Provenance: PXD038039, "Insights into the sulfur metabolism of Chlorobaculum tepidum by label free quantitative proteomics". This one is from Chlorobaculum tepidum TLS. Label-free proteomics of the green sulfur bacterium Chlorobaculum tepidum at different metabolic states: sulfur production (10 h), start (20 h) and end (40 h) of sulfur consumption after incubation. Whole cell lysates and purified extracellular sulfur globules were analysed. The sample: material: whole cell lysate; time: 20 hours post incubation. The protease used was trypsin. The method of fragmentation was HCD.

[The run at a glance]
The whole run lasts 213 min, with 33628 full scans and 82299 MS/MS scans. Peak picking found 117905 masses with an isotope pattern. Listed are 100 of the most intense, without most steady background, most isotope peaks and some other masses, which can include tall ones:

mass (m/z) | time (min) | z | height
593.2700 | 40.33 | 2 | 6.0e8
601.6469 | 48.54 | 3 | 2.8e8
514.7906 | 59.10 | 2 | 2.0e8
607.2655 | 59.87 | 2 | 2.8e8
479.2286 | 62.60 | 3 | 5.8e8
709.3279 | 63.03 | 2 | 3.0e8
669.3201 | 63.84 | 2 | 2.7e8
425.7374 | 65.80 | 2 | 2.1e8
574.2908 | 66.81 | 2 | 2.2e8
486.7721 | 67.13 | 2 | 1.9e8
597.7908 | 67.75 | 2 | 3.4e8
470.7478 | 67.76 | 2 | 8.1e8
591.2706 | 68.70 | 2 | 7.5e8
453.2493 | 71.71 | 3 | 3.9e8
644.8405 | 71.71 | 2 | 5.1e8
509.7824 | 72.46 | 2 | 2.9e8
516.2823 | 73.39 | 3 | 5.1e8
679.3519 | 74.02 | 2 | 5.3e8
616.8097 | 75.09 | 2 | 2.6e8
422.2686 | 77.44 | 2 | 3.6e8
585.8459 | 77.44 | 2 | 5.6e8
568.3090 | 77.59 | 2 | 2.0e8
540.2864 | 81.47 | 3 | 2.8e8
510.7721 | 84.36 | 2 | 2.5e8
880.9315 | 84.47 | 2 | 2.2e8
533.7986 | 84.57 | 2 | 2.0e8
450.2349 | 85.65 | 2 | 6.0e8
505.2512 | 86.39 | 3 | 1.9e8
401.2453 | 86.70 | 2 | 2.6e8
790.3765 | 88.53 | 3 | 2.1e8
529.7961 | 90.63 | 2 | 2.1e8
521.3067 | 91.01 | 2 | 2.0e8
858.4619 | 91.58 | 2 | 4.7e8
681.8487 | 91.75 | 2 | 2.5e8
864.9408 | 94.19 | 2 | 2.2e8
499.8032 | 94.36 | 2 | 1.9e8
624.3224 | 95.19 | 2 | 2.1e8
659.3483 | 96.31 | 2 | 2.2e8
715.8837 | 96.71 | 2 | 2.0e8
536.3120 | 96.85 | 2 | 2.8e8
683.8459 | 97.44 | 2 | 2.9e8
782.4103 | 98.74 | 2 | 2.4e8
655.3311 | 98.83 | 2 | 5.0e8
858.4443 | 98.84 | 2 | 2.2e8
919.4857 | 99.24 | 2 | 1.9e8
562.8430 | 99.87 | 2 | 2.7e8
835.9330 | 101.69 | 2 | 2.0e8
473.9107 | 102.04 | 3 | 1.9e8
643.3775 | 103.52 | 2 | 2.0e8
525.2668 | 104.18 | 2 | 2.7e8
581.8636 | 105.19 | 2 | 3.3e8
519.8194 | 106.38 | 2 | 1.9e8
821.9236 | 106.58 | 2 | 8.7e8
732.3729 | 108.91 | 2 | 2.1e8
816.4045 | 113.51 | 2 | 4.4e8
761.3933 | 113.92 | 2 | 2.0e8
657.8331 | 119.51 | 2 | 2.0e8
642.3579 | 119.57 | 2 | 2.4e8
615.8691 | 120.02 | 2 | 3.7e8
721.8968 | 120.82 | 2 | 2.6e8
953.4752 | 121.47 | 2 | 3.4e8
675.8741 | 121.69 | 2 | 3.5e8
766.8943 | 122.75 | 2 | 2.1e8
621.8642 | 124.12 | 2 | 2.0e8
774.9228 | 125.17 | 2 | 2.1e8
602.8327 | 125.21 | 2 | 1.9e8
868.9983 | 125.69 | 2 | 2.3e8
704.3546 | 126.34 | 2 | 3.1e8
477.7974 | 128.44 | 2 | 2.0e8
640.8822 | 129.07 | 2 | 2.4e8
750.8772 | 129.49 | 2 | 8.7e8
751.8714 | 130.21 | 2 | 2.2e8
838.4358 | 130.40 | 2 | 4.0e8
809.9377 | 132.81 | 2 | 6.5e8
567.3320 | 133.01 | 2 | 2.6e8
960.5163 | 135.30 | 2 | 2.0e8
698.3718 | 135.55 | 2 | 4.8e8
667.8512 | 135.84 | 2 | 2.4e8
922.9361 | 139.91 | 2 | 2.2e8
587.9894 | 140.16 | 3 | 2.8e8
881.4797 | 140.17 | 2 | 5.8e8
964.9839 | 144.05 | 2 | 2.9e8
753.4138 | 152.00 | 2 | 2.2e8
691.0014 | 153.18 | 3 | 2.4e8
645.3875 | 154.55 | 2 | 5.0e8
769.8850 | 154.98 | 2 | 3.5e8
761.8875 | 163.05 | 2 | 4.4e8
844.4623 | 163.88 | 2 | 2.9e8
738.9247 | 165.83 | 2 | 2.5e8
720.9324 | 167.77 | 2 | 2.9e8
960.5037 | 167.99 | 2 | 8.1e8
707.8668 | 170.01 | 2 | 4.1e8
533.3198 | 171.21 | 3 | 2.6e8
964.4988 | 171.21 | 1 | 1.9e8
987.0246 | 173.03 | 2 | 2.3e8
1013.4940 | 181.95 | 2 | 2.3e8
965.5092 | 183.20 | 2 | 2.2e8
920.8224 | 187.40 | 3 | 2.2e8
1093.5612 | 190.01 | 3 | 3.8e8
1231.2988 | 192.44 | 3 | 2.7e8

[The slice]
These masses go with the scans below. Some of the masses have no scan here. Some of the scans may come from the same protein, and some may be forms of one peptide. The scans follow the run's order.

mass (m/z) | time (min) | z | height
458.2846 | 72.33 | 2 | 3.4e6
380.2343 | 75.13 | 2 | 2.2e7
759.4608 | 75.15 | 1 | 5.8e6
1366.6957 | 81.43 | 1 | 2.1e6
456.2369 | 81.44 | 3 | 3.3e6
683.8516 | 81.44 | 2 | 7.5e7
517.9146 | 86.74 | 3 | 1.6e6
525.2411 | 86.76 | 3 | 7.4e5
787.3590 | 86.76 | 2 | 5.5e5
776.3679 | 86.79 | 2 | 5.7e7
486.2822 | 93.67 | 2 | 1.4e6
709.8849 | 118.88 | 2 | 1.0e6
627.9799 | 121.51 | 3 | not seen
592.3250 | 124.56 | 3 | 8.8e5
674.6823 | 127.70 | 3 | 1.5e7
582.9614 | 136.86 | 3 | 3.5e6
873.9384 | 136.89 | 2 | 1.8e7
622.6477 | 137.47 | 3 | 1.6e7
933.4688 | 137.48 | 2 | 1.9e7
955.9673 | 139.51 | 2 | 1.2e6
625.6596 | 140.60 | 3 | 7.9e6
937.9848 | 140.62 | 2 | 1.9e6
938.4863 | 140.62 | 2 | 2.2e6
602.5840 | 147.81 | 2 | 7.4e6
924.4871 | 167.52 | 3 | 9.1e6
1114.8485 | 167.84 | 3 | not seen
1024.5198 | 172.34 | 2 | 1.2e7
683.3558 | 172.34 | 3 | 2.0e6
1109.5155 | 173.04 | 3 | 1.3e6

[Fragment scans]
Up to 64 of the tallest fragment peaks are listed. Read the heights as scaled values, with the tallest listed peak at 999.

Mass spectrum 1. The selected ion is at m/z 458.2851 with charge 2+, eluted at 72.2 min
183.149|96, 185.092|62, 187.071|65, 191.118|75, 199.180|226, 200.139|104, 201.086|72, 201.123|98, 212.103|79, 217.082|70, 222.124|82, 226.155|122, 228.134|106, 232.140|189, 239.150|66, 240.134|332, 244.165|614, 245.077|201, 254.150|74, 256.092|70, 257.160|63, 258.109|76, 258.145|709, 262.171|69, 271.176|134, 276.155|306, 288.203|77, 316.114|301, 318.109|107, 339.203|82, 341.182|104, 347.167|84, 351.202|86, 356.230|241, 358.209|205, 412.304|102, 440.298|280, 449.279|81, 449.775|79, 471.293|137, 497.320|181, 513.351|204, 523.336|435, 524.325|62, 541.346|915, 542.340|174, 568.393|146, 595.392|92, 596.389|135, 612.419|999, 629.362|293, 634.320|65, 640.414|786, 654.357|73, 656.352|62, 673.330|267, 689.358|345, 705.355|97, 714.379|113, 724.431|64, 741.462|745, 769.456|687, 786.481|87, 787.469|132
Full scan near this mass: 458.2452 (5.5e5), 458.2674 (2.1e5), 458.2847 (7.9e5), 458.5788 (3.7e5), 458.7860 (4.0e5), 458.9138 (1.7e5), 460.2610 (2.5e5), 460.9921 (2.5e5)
Peak identities: 276.155 = y2 +EK | 440.298 = b4 | 541.346 = b5 +T | 271.176 = b5++ | 640.414 = b6 +V | 769.456 = b7 +E | 258.145 = y2-H2O | 523.336 = b5-H2O | 262.171 = b5-H2O++ | 412.304 = a4 | 513.351 = a5 | 612.419 = a6 | 741.462 = a7 | 449.279 = precursor-H2O++ | 449.775 = precursor-NH3++
Plausible peptides:
- RGLLTVEK (high)

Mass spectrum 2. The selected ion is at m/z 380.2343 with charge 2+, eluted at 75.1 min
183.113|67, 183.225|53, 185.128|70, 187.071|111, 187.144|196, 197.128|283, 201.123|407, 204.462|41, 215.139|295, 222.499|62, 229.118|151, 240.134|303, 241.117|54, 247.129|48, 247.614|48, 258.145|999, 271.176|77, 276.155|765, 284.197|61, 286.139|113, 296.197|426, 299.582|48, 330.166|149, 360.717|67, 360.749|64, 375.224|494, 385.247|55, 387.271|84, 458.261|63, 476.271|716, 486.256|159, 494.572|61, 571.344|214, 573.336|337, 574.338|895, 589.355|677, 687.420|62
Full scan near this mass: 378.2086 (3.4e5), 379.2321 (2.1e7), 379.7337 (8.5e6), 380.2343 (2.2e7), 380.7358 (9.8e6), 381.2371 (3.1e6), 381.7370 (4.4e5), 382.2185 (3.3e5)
Compared with scan 1, this peptide measures about 156.10 Da lighter. Shared peaks include that scan's y2. Moved by the same mass: that scan's b4 to 284.197 (b3 here), b5 to 385.247 (b4 here).
Peak identities: 276.155 = y2 +EK | 375.224 = y3 +V | 476.271 = y4 +T | 589.355 = y5 +L | 284.197 = b3 +GLL | 385.247 = b4 +T | 258.145 = y2-H2O | 458.261 = y4-H2O | 571.344 = y5-H2O | 183.113 = int. TV-H2O | 187.144 = int. LT-CO | 197.128 = int. LT-H2O | 201.123 = int. TV | 215.139 = int. LT | 229.118 = int. VE | 330.166 = int. TVE
Plausible peptides:
- GLLTVEK (very high)

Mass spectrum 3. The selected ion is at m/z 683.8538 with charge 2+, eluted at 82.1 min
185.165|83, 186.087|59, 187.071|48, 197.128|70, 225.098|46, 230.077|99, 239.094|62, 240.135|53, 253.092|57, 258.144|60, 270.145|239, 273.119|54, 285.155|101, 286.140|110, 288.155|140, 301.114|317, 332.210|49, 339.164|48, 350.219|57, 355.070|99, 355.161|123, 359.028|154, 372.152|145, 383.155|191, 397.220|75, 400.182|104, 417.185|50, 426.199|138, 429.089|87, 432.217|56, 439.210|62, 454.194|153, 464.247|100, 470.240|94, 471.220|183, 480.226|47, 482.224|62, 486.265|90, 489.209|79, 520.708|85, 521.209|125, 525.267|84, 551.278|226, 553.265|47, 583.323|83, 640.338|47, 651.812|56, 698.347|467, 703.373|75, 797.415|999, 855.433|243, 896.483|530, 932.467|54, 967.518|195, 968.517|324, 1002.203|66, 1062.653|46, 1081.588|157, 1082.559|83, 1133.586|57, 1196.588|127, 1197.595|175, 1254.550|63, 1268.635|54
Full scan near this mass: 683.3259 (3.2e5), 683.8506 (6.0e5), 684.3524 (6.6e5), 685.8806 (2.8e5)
Peak identities: 464.247 = y4 | 551.278 = y5 +S | 698.347 = y6 +F | 797.415 = y7 +V | 896.483 = y8 +V | 967.518 = y9 +A | 1196.588 = y11 +DN | 286.140 = b3 +VAD | 400.182 = b4 +N | 471.220 = b5 +A | 383.155 = b4-NH3 | 454.194 = b5-NH3 | 553.265 = b6-NH3 | 258.144 = a3 | 186.087 = int. NA | 187.071 = int. AD | 230.077 = int. DN | 285.155 = int. NAV | 301.114 = int. ADN | 372.152 = int. ADNA | 1197.595 = y11 M+1
Plausible peptides:
- VADNAVVFSTSTR (very high)

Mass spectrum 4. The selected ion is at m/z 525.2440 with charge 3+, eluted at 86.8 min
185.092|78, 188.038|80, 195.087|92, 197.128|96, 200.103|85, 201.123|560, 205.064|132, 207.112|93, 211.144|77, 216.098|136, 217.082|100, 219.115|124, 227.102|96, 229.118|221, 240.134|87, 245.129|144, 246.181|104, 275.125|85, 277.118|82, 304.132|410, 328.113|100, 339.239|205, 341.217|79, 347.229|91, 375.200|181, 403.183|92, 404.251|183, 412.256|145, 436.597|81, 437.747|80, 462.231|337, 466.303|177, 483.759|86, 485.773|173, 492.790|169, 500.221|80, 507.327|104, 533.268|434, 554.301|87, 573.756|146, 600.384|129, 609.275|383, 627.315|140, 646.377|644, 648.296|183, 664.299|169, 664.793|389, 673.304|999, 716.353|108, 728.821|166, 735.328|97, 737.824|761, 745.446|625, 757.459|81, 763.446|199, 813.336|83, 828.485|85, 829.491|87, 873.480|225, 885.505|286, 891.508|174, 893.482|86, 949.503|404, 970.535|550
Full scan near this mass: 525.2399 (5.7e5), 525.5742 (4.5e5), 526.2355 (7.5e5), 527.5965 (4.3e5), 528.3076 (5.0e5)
Peak identities: 375.200 = y3 +AER | 462.231 = y4 +S | 533.268 = y5 +A | 648.296 = y6 +D | 735.328 = y7 +S | 500.221 = y9++ +E(+21.98)L | 573.756 = y10++ +F | 609.275 = y11++ +A | 673.304 = y12++ +Q | 737.824 = y13++ +E | 229.118 = b2 +VE | 664.299 = y12-H2O++ | 664.793 = y12-NH3++ | 728.821 = y13-H2O++ | 201.123 = a2
Plausible peptides:
- VEQAFELSDASAER plus a sodium ion in place of a proton (+21.982 Da), site not determined (high)

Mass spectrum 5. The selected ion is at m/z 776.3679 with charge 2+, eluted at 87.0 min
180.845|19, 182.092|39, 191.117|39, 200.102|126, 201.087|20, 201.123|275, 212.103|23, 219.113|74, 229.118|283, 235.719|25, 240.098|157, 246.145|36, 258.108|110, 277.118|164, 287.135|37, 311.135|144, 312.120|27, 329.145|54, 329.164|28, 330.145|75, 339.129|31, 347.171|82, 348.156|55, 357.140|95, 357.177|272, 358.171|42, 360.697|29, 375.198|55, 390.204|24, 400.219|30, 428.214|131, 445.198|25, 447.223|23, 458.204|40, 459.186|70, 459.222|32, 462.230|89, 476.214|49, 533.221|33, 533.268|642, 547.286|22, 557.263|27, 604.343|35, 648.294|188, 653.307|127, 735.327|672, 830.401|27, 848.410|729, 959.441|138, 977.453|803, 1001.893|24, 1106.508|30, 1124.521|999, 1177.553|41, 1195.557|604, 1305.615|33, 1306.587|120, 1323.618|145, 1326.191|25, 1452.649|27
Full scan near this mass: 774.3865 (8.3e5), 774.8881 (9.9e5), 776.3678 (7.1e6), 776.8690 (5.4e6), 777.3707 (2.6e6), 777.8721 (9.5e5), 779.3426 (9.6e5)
Relative to scan 4, this peptide measures about 21.99 Da lighter. Shared peaks include that scan's b2, y3, y4, y5, y6 and y7.
Peak identities: 375.198 = y3 +AER | 462.230 = y4 +S | 533.268 = y5 +A | 648.294 = y6 +D | 735.327 = y7 +S | 848.410 = y8 +L | 977.453 = y9 +E | 1124.521 = y10 +F | 1195.557 = y11 +A | 1323.618 = y12 +Q | 1452.649 = y13 +E | 229.118 = b2 +VE | 357.177 = b3 +Q | 428.214 = b4 +A | 287.135 = y2-NH3 | 358.171 = y3-NH3 | 830.401 = y8-H2O | 959.441 = y9-H2O | 1106.508 = y10-H2O | 1305.615 = y12-H2O | 1306.587 = y12-NH3 | 653.307 = y12-H2O++ | 201.123 = a2 | 400.219 = a4 | 191.117 = int. AF-CO | 200.102 = int. QA | 201.087 = int. AE | 219.113 = int. AF | 240.098 = int. EQ-H2O | 258.108 = int. EQ | 277.118 = int. FE | 311.135 = int. EQA-H2O | 329.145 = int. EQA | 330.145 = int. AFE-H2O | 347.171 = int. QAF | 348.156 = int. AFE | 390.204 = int. FEL | 476.214 = int. EQAF
Plausible peptides:
- VEQAFELSDASAER (very high)

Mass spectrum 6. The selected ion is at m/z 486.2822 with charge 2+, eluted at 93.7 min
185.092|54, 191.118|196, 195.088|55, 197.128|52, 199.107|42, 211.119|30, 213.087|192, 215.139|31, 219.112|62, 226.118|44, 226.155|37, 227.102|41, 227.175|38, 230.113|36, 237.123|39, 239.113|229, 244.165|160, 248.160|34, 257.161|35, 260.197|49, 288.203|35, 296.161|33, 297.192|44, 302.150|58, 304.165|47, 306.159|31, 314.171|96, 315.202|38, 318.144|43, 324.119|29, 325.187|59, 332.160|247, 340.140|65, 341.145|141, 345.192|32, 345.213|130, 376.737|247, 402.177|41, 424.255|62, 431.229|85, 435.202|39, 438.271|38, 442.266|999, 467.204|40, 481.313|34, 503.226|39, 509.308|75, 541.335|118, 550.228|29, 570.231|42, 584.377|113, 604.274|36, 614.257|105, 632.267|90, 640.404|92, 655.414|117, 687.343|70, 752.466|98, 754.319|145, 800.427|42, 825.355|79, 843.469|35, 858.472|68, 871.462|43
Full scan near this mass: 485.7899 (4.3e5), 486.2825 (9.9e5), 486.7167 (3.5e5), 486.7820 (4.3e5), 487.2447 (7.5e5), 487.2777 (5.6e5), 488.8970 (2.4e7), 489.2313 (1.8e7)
Peak identities: 248.160 = y2 +TK | 345.213 = y3 +P | 442.266 = y4 +P | 541.335 = y5 +V | 640.404 = y6 +V | 858.472 = y7 +W(+31.99) | 332.160 = b2 +LW(+31.99) | 431.229 = b3 +V | 424.255 = y4-H2O | 304.165 = a2 | 296.161 = int. PPT
Plausible peptides:
- LW(+31.99)VVPPTK (high)

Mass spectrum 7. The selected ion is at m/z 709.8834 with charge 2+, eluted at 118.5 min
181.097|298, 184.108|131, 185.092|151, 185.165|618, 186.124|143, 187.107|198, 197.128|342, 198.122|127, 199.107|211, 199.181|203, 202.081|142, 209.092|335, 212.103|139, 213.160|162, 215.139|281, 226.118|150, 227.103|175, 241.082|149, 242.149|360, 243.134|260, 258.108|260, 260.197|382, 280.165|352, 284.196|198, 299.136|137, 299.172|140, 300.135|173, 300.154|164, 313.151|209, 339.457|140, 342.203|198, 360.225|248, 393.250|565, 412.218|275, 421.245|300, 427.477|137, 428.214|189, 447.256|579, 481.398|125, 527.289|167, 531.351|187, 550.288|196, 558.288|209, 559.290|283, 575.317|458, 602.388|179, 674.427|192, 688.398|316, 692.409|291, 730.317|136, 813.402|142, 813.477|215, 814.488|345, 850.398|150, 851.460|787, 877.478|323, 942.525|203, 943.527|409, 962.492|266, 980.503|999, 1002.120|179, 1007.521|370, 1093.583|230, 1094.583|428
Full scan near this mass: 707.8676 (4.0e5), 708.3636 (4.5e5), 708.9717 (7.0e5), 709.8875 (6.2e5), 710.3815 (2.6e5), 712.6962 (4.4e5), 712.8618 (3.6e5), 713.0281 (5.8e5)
Peak identities: 360.225 = y3 +NVK | 447.256 = y4 +S | 575.317 = y5 +Q | 688.398 = y6 +L | 851.460 = y7 +Y | 980.503 = y8 +E | 1093.583 = y9 +I | 227.103 = b2 +EP | 558.288 = y5-NH3 | 962.492 = y8-H2O | 209.092 = b2-H2O | 421.245 = b4-H2O | 550.288 = b5-H2O | 199.107 = a2 | 342.203 = int. VIE
Plausible peptides:
- EPVIEYLQSNVK (very high)
Further peaks fit a co-eluting peptide: LGLQEGM(+15.99)AASAIIK [z=2] - 260.197 = y2 | 284.196 = b3 | 531.351 = y5 | 602.388 = y6 | 877.478 = y9

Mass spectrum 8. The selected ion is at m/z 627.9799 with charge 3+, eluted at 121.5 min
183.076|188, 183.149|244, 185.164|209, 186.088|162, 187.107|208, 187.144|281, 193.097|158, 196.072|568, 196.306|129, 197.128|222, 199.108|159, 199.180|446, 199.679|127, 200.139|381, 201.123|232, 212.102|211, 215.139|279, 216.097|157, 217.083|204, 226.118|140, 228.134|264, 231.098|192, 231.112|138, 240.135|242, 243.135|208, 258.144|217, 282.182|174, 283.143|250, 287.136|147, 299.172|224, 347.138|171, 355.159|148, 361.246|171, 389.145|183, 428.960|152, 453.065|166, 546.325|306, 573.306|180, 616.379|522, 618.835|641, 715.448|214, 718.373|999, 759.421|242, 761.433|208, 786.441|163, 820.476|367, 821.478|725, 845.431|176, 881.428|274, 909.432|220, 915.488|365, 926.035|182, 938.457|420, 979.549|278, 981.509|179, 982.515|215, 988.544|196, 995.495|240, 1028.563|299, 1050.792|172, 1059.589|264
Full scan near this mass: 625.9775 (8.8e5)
Peak identities: 361.246 = y3 +TIK | 546.325 = y5 +AN | 718.373 = y7 +GD | 881.428 = y8 +Y | 938.457 = y9 +G | 573.306 = b5 | 199.180 = a2
Plausible peptides:
- LLAQM(+15.99)IEEGYGDANTIK (high)

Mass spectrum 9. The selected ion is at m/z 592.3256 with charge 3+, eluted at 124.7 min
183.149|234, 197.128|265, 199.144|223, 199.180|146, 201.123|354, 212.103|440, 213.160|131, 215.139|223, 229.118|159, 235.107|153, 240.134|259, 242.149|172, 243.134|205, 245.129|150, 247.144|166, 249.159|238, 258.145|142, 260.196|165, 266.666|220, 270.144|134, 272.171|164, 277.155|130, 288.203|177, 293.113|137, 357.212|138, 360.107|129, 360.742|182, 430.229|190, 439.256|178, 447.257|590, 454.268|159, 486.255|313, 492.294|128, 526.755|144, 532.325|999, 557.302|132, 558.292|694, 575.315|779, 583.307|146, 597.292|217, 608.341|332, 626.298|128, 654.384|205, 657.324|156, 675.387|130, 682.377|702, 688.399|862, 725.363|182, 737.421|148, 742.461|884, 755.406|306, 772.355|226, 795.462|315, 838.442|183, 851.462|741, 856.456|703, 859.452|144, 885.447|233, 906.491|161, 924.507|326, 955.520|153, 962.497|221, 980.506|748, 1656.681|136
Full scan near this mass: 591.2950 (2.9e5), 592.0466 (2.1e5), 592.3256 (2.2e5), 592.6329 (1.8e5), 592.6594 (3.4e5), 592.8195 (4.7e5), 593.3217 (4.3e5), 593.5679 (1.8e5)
Compared with scan 7, this peptide measures about 356.20 Da heavier. Recurring here: scan 7's y4, y5, y6, y7 and y8. Moved by the same mass: that scan's b2 to 583.307 (b5 here).
Peak identities: 447.257 = y4 | 575.315 = y5 +Q | 688.399 = y6 +L | 851.462 = y7 +Y | 980.506 = y8 +E | 229.118 = b2 +LD | 357.212 = b3 +K | 486.255 = b4 +E | 583.307 = b5 +P | 682.377 = b6 +V | 795.462 = b7 +I | 924.507 = b8 +E | 430.229 = y4-NH3 | 557.302 = y5-H2O | 558.292 = y5-NH3 | 962.497 = y8-H2O | 906.491 = b8-H2O | 201.123 = a2 | 654.384 = a6 | 197.128 = int. PV | 213.160 = int. VI | 215.139 = int. IE-CO | 240.134 = int. KE-H2O | 242.149 = int. LQ | 243.134 = int. IE | 249.159 = int. YL-CO | 258.145 = int. KE | 277.155 = int. YL | 293.113 = int. EY | 439.256 = int. EPVI | 454.268 = int. KEPV
Plausible peptides:
- LDKEPVIEYLQSNVK (very high)
Further peaks fit a co-eluting peptide: GTAVTFGSFGLK [z=2] - 260.196 = y2 | 608.341 = y6 | 755.406 = y7 | 856.456 = y8 | 955.520 = y9

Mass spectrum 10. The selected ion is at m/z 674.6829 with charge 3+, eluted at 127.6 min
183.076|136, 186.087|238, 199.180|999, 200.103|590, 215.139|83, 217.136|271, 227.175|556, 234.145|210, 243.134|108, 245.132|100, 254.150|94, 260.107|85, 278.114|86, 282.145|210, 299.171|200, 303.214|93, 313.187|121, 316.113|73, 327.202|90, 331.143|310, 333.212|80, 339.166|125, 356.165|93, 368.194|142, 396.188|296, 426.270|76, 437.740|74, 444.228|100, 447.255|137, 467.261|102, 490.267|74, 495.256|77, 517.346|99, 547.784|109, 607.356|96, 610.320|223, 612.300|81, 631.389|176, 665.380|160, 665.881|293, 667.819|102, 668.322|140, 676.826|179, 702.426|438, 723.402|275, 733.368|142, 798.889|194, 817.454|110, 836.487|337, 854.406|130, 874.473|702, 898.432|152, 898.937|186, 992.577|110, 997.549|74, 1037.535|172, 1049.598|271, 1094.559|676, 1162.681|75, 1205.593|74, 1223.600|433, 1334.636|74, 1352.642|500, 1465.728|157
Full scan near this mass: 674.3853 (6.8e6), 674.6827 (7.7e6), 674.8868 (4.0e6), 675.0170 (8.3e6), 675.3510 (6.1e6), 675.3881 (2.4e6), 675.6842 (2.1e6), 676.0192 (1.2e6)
Peak identities: 303.214 = y2 +KR | 517.346 = y4 +TI | 631.389 = y5 +N | 702.426 = y6 +A | 817.454 = y7 +D | 874.473 = y8 +G | 437.740 = y8++ | 1037.535 = y9 +Y | 1094.559 = y10 +G | 547.784 = y10++ | 1223.600 = y11 +E | 612.300 = y11++ | 1352.642 = y12 +E | 676.826 = y12++ | 1465.728 = y13 +I | 733.368 = y13++ | 798.889 = y14++ +M | 898.432 = y16++ +AQ | 227.175 = b2 +LL | 426.270 = b4 +AQ | 1205.593 = b11 | 1334.636 = y12-H2O | 667.819 = y12-H2O++ | 854.406 = y15-NH3++ | 199.180 = a2 | 200.103 = int. AQ | 215.139 = int. TI | 217.136 = int. MI-CO | 243.134 = int. IE | 245.132 = int. MI | 260.107 = int. QM | 278.114 = int. GYG | 313.187 = int. LAQ | 316.113 = int. EEG | 331.143 = int. AQM | 444.228 = int. LAQM | 668.322 = y12-H2O++ M+1 | 898.937 = y16++ M+1
Plausible peptides:
- LLAQMIEEGYGDANTIKR (very high)
Further peaks fit a co-eluting peptide: QGIGGVLLYNVSK [z=2] - 186.087 = b2 | 234.145 = y2 | 299.171 = b3 | 333.212 = y3 | 447.255 = y4 | 610.320 = y5 | 723.402 = y6 | 836.487 = y7 | 992.577 = y9 | 1049.598 = y10 | 1162.681 = y11

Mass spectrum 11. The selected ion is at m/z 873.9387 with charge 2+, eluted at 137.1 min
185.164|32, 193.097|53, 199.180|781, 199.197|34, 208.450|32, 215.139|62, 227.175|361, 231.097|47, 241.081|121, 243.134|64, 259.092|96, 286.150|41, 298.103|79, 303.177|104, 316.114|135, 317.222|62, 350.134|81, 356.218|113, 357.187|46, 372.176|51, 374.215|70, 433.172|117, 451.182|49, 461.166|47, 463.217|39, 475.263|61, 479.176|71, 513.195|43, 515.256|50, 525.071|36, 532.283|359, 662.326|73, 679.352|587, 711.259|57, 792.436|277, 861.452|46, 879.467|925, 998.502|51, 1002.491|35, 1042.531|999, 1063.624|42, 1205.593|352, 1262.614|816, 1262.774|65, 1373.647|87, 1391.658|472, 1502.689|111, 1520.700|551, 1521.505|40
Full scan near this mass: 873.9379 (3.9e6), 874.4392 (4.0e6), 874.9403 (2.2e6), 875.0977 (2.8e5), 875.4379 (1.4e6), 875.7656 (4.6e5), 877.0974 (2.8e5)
Peak identities: 303.177 = y3 +GAR | 374.215 = y4 +A | 475.263 = y5 +T | 532.283 = y6 +G | 679.352 = y7 +F | 792.436 = y8 +I | 879.467 = y9 +S | 1042.531 = y10 +Y | 1205.593 = y11 +Y | 1262.614 = y12 +G | 1391.658 = y13 +E | 1520.700 = y14 +E | 227.175 = b2 +LI | 356.218 = b3 +E | 286.150 = y3-NH3 | 357.187 = y4-NH3 | 515.256 = y6-NH3 | 662.326 = y7-NH3 | 861.452 = y9-H2O | 1502.689 = y14-H2O | 199.180 = a2 | 215.139 = int. IE-CO | 231.097 = int. EE-CO | 241.081 = int. EE-H2O | 243.134 = int. IE | 259.092 = int. EE | 298.103 = int. EEG-H2O | 316.114 = int. EEG | 350.134 = int. EGY | 372.176 = int. IEE | 479.176 = int. EEGY | 513.195 = int. EGYY
Plausible peptides:
- LIEEGYYSIFGTAGAR (very high)

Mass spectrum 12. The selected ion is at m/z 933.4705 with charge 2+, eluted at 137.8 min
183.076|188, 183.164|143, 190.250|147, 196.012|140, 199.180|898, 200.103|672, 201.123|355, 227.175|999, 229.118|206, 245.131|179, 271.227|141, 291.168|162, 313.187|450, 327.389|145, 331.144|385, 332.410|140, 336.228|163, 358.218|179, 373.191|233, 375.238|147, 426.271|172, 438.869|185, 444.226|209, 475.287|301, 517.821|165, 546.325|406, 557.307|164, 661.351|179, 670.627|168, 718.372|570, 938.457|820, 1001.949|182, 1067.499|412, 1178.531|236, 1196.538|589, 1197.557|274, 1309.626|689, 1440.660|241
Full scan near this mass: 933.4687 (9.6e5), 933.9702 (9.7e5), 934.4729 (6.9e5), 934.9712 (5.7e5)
Compared with scan 8, this peptide measures about 15.99 Da lighter. Shared peaks include scan 8's y5, y7 and y9. Shifted by that mass: scan 8's b5 to 557.307.
Peak identities: 475.287 = y4 | 546.325 = y5 +A | 661.351 = y6 +D | 718.372 = y7 +G | 938.457 = y9 +GY | 1067.499 = y10 +E | 1196.538 = y11 +E | 1309.626 = y12 +I | 1440.660 = y13 +M | 227.175 = b2 +LL | 426.271 = b4 +AQ | 557.307 = b5 +M | 1178.531 = y11-H2O | 199.180 = a2 | 200.103 = int. AQ | 245.131 = int. MI | 313.187 = int. LAQ | 331.144 = int. AQM | 373.191 = int. QMI | 444.226 = int. LAQM
Plausible peptides:
- LLAQMIEEGYGDANTIK (very high)

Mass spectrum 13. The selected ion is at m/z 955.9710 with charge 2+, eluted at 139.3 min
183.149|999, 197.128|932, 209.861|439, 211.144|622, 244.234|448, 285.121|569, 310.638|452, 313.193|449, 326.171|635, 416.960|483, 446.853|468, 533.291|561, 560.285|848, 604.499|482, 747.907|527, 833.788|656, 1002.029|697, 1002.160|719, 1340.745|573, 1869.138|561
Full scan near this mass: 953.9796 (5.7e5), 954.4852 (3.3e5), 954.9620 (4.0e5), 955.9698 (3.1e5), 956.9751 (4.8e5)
Peak identities: none made
Plausible peptides: no peptide assigned

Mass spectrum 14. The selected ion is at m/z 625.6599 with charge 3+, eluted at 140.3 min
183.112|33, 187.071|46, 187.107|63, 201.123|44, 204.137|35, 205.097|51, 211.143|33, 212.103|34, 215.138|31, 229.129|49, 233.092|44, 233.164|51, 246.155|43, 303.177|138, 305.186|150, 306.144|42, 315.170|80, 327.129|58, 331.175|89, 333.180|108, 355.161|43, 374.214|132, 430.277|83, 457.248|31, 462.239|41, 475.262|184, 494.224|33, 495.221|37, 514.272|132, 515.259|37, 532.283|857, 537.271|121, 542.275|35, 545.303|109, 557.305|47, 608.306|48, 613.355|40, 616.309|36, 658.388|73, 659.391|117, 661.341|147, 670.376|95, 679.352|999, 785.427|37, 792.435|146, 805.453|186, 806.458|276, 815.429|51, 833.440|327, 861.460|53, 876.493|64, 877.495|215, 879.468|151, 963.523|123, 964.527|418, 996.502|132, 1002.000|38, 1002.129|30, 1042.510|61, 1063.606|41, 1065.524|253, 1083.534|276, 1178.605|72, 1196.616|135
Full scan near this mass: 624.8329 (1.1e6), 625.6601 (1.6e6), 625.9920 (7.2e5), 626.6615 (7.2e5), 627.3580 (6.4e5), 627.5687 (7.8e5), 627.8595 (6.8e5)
Against scan 11, the neutral mass is about 128.10 Da heavier. The peaks in common include that scan's y3, y4, y5, y6, y7, y8 and y9.
Peak identities: 246.155 = y2 +AR | 303.177 = y3 +G | 374.214 = y4 +A | 475.262 = y5 +T | 532.283 = y6 +G | 679.352 = y7 +F | 792.435 = y8 +I | 879.468 = y9 +S | 613.355 = b5 | 670.376 = b6 +G | 833.440 = b7 +Y | 996.502 = b8 +Y | 1083.534 = b9 +S | 542.275 = b9++ | 1196.616 = b10 +I | 229.129 = y2-NH3 | 457.248 = y5-H2O | 514.272 = y6-H2O | 515.259 = y6-NH3 | 661.341 = y7-H2O | 331.175 = y7-H2O++ | 861.460 = y9-H2O | 815.429 = b7-H2O | 1065.524 = b9-H2O | 1178.605 = b10-H2O | 183.112 = int. SI-H2O | 187.071 = int. EG | 201.123 = int. SI | 205.097 = int. FG | 306.144 = int. FGT
Plausible peptides:
- KLIEEGYYSIFGTAGAR (very high)

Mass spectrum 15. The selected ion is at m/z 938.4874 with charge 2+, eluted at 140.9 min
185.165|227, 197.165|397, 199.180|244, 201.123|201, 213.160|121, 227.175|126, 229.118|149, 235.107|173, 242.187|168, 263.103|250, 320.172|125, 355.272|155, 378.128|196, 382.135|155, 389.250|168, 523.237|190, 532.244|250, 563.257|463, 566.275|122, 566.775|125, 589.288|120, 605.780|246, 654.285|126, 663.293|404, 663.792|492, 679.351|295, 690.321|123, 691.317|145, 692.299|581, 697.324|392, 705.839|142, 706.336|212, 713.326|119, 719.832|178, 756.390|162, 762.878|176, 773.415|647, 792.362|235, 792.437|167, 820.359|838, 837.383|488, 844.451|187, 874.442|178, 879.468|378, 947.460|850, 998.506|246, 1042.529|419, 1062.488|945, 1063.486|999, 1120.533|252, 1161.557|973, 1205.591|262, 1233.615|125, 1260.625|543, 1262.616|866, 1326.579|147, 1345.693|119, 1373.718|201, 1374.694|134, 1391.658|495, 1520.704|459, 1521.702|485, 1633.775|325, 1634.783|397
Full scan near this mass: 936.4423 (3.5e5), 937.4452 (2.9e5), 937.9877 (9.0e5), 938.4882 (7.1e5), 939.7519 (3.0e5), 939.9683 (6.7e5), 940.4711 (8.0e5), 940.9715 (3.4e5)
Peak identities: 679.351 = y7 | 792.437 = y8 +I | 879.468 = y9 +S | 1042.529 = y10 +Y | 1205.591 = y11 +Y | 1262.616 = y12 +G | 1391.658 = y13 +E | 1520.704 = y14 +E | 1633.775 = y15 +I | 242.187 = b2 +KL | 355.272 = b3 +I | 1521.702 = y14 M+1 | 1634.783 = y15 M+1
Plausible peptides:
- KLIEEGYYSIFGTAGAR selected as M+1 (very high)

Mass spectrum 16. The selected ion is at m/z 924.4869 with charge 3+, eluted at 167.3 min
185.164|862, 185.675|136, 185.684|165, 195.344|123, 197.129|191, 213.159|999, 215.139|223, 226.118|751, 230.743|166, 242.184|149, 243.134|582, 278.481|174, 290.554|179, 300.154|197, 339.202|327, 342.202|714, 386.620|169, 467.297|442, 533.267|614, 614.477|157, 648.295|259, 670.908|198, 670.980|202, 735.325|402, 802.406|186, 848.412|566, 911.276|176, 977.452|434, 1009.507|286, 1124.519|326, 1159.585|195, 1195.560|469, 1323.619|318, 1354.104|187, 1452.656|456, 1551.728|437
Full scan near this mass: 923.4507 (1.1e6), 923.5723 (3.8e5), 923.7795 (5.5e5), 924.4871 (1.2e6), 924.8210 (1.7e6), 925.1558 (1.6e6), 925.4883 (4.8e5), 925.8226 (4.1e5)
Against scan 5, the neutral mass is about 1219.72 Da heavier. Shared peaks include that scan's y6, y7, y8, y9, y10, y11, y12 and y13.
Peak identities: 533.267 = y5 | 648.295 = y6 +D | 735.325 = y7 +S | 848.412 = y8 +L | 977.452 = y9 +E | 1124.519 = y10 +F | 1195.560 = y11 +A | 1323.619 = y12 +Q | 1452.656 = y13 +E | 1551.728 = y14 +V | 1009.507 = y18++ | 213.159 = b2 +VL | 342.202 = b3 +E | 185.164 = a2 | 215.139 = int. LE-CO | 226.118 = int. PQ | 242.184 = int. LK | 243.134 = int. LE | 300.154 = int. IEG | 339.202 = int. LPQ | 467.297 = int. PQLK
Plausible peptides:
- VLEIEGLPQLKVEQAFELSDASAER (very high)

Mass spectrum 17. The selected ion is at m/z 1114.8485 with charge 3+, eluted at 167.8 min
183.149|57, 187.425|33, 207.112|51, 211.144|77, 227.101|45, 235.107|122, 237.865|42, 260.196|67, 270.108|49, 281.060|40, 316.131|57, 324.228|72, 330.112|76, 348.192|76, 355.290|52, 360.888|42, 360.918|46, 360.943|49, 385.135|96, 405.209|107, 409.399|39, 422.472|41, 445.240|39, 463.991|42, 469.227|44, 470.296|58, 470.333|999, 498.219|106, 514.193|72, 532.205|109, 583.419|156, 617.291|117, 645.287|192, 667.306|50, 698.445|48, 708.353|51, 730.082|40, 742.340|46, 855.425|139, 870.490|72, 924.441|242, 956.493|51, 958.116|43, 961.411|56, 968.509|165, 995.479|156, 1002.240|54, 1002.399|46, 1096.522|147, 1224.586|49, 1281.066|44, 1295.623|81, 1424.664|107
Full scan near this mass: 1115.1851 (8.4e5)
Peak identities: 405.209 = y3 +ETR | 667.306 = y5 +FD | 924.441 = y8 +GSL | 995.479 = y9 +A | 1096.522 = y10 +T | 1224.586 = y11 +Q | 1295.623 = y12 +A | 1424.664 = y13 +E | 235.107 = b2 +SF | 348.192 = b3 +L | 207.112 = a2 | 316.131 = int. PAM(+15.99)
Plausible peptides:
- SFLFDAYSPAM(+15.99)AGGTGQSIEAQTAGSLFDETR selected as M+1 (high)

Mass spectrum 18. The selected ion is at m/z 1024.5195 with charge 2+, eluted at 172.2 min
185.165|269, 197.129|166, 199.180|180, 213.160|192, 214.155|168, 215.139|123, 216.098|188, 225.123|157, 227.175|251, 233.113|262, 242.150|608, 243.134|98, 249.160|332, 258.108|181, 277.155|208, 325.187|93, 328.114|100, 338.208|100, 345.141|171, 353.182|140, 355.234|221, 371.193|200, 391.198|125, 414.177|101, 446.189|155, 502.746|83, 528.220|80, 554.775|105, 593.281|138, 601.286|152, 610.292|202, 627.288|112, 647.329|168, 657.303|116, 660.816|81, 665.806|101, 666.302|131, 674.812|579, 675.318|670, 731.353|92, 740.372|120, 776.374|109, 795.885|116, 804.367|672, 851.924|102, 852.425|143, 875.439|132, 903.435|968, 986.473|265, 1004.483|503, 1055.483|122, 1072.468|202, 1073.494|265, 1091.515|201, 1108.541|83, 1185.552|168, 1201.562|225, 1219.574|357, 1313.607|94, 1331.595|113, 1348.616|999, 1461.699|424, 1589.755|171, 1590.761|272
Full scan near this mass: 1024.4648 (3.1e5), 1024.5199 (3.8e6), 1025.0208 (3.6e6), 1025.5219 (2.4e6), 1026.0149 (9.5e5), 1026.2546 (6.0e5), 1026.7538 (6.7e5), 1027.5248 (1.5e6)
Peak identities: 233.113 = y2 +VD | 277.155 = b2 +YL | 391.198 = b3 +N | 804.367 = b6 +FHE | 903.435 = b7 +V | 1004.483 = b8 +T | 502.746 = b8++ | 1091.515 = b9 +S | 1219.574 = b10 +Q | 610.292 = b10++ | 1348.616 = b11 +E | 674.812 = b11++ | 1461.699 = b12 +L | 731.353 = b12++ | 1589.755 = b13 +Q | 851.924 = b14++ +L | 986.473 = b8-H2O | 1201.562 = b10-H2O | 601.286 = b10-H2O++ | 1331.595 = b11-NH3 | 665.806 = b11-H2O++ | 666.302 = b11-NH3++ | 249.160 = a2 | 776.374 = a6 | 875.439 = a7 | 185.165 = int. LV-CO | 199.180 = int. LL-CO | 213.160 = int. LV | 214.155 = int. LQ-CO | 215.139 = int. EL-CO | 216.098 = int. SQ | 225.123 = int. EL-H2O | 227.175 = int. LL | 242.150 = int. LQ | 243.134 = int. EL | 258.108 = int. QE | 345.141 = int. SQE | 353.182 = int. QEL-H2O | 355.234 = int. LQL | 371.193 = int. QEL | 414.177 = int. FHE | 446.189 = int. TSQE | 528.220 = int. NFHE | 675.318 = b11++ M+1 | 852.425 = b14++ M+1 | 1590.761 = b13 M+1
Plausible peptides:
- YLNFHEVTSQELQLLVD (very high)

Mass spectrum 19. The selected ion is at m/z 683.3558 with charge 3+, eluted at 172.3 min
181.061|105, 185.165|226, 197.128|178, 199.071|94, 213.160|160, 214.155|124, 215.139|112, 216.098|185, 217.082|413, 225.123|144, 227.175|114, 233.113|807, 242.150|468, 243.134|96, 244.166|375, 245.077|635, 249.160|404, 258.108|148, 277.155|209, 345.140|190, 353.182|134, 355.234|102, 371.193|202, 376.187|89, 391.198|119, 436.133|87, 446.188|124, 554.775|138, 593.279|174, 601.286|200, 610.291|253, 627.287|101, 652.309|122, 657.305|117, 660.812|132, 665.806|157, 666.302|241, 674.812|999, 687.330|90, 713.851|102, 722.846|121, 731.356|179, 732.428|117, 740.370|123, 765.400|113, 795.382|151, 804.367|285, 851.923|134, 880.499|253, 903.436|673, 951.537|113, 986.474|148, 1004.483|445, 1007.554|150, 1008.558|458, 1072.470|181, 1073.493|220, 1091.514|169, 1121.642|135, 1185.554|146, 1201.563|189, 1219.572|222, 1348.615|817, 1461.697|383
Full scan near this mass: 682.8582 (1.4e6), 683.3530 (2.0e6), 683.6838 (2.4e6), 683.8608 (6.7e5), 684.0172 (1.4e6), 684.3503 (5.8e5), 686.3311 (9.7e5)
The same neutral mass as scan 18, in a different charge state and at about the same time. The peaks in common include that scan's b10, b10++, b11, b11++, b12, b12++, b14++ and y2.
Peak identities: 233.113 = y2 +VD | 277.155 = b2 +YL | 391.198 = b3 +N | 804.367 = b6 +FHE | 903.436 = b7 +V | 1004.483 = b8 +T | 1091.514 = b9 +S | 1219.572 = b10 +Q | 610.291 = b10++ | 1348.615 = b11 +E | 674.812 = b11++ | 1461.697 = b12 +L | 731.356 = b12++ | 795.382 = b13++ +Q | 851.923 = b14++ +L | 986.474 = b8-H2O | 1201.563 = b10-H2O | 601.286 = b10-H2O++ | 665.806 = b11-H2O++ | 666.302 = b11-NH3++ | 722.846 = b12-NH3++ | 249.160 = a2 | 185.165 = int. LV-CO | 213.160 = int. LV | 214.155 = int. LQ-CO | 215.139 = int. EL-CO | 216.098 = int. SQ | 225.123 = int. EL-H2O | 227.175 = int. LL | 242.150 = int. LQ | 243.134 = int. EL | 258.108 = int. QE | 345.140 = int. SQE | 353.182 = int. QEL-H2O | 355.234 = int. LQL | 371.193 = int. QEL | 446.188 = int. TSQE
Plausible peptides:
- YLNFHEVTSQELQLLVD (high)

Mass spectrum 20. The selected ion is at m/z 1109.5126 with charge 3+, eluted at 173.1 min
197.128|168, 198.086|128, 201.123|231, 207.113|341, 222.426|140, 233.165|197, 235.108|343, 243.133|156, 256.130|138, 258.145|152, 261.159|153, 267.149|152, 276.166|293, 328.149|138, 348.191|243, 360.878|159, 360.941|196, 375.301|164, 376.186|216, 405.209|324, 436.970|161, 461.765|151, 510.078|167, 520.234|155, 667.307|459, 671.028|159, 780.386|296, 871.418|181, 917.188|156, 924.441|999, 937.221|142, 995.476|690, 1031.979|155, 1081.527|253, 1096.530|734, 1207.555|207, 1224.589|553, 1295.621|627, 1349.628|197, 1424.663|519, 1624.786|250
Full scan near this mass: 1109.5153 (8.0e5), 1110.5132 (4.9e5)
Peak identities: 276.166 = y2 +TR | 405.209 = y3 +E | 520.234 = y4 +D | 667.307 = y5 +F | 780.386 = y6 +L | 924.441 = y8 +GS | 995.476 = y9 +A | 1096.530 = y10 +T | 1224.589 = y11 +Q | 1295.621 = y12 +A | 1424.663 = y13 +E | 1624.786 = y15 +SI | 235.108 = b2 +SF | 348.191 = b3 +L | 1207.555 = y11-NH3 | 1349.628 = y27-H2O++ | 207.113 = a2 | 201.123 = int. SI | 233.165 = int. FL-CO | 243.133 = int. IE | 256.130 = int. SPA | 258.145 = int. GSL | 261.159 = int. FL | 376.186 = int. LFD
Plausible peptides:
- SFLFDAYSPAMAGGTGQSIEAQTAGSLFDETR selected as M+1 (moderate)
- SFLFDAYSPAMAGGTGQ(+0.98)SIEAQTAGSLFDETR (very low)
Deamidation and a 13C precursor both add about 1 Da.

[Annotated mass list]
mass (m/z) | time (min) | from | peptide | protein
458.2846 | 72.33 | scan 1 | RGLLTVEK | acn
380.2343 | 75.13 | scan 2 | GLLTVEK | acn
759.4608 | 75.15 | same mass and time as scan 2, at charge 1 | GLLTVEK | acn
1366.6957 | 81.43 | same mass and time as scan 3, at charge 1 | VADNAVVFSTSTR | acn
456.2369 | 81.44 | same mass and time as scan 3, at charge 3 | VADNAVVFSTSTR | acn
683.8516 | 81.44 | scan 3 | VADNAVVFSTSTR | acn
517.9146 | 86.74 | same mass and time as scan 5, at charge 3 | VEQAFELSDASAER | acn
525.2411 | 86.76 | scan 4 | VEQAFELSDASAER plus a sodium ion in place of a proton (+21.982 Da), site not determined | acn
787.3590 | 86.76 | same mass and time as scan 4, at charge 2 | VEQAFELSDASAER and a sodium ion in place of a proton (+21.982 Da), position not fixed by the fragments | acn
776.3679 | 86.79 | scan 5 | VEQAFELSDASAER | acn
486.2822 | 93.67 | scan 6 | LW(+31.99)VVPPTK | acn
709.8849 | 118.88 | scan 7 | EPVIEYLQSNVK | acn
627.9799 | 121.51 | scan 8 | LLAQM(+15.99)IEEGYGDANTIK | acn
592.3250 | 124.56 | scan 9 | LDKEPVIEYLQSNVK | acn
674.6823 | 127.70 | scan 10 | LLAQMIEEGYGDANTIKR | acn
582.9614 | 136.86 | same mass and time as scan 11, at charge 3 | LIEEGYYSIFGTAGAR | acn
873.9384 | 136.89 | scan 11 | LIEEGYYSIFGTAGAR | acn
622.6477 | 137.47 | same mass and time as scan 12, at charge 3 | LLAQMIEEGYGDANTIK | acn
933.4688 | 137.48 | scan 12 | LLAQMIEEGYGDANTIK | acn
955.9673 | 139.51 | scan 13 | unlabelled | -
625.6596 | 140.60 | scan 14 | KLIEEGYYSIFGTAGAR | acn
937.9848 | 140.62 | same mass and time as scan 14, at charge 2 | KLIEEGYYSIFGTAGAR | acn
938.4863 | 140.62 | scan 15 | KLIEEGYYSIFGTAGAR selected as M+1 | acn
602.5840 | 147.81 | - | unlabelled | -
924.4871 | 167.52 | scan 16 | VLEIEGLPQLKVEQAFELSDASAER | acn
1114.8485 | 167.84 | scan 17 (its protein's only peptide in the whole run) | SFLFDAYSPAM(+15.99)AGGTGQSIEAQTAGSLFDETR selected as M+1 | trpF (rests on one peptide)
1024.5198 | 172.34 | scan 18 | YLNFHEVTSQELQLLVD | acn
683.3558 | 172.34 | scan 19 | YLNFHEVTSQELQLLVD | acn
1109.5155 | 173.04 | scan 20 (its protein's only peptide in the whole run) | SFLFDAYSPAMAGGTGQSIEAQTAGSLFDETR selected as M+1 (uncertain) | trpF (rests on one peptide)

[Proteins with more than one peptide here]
- Scans 1, 2, 3, 4, 5, 6, 7, 8, 9, 10, 11, 12, 14, 15, 16, 18 and 19: 13 peptides of Aconitate hydratase B (acn, Q8KEY9). These scans cover residues 551-558, 569-593, 602-634, 730-737, 742-758, 774-786 and 838-854 of its 854 residues.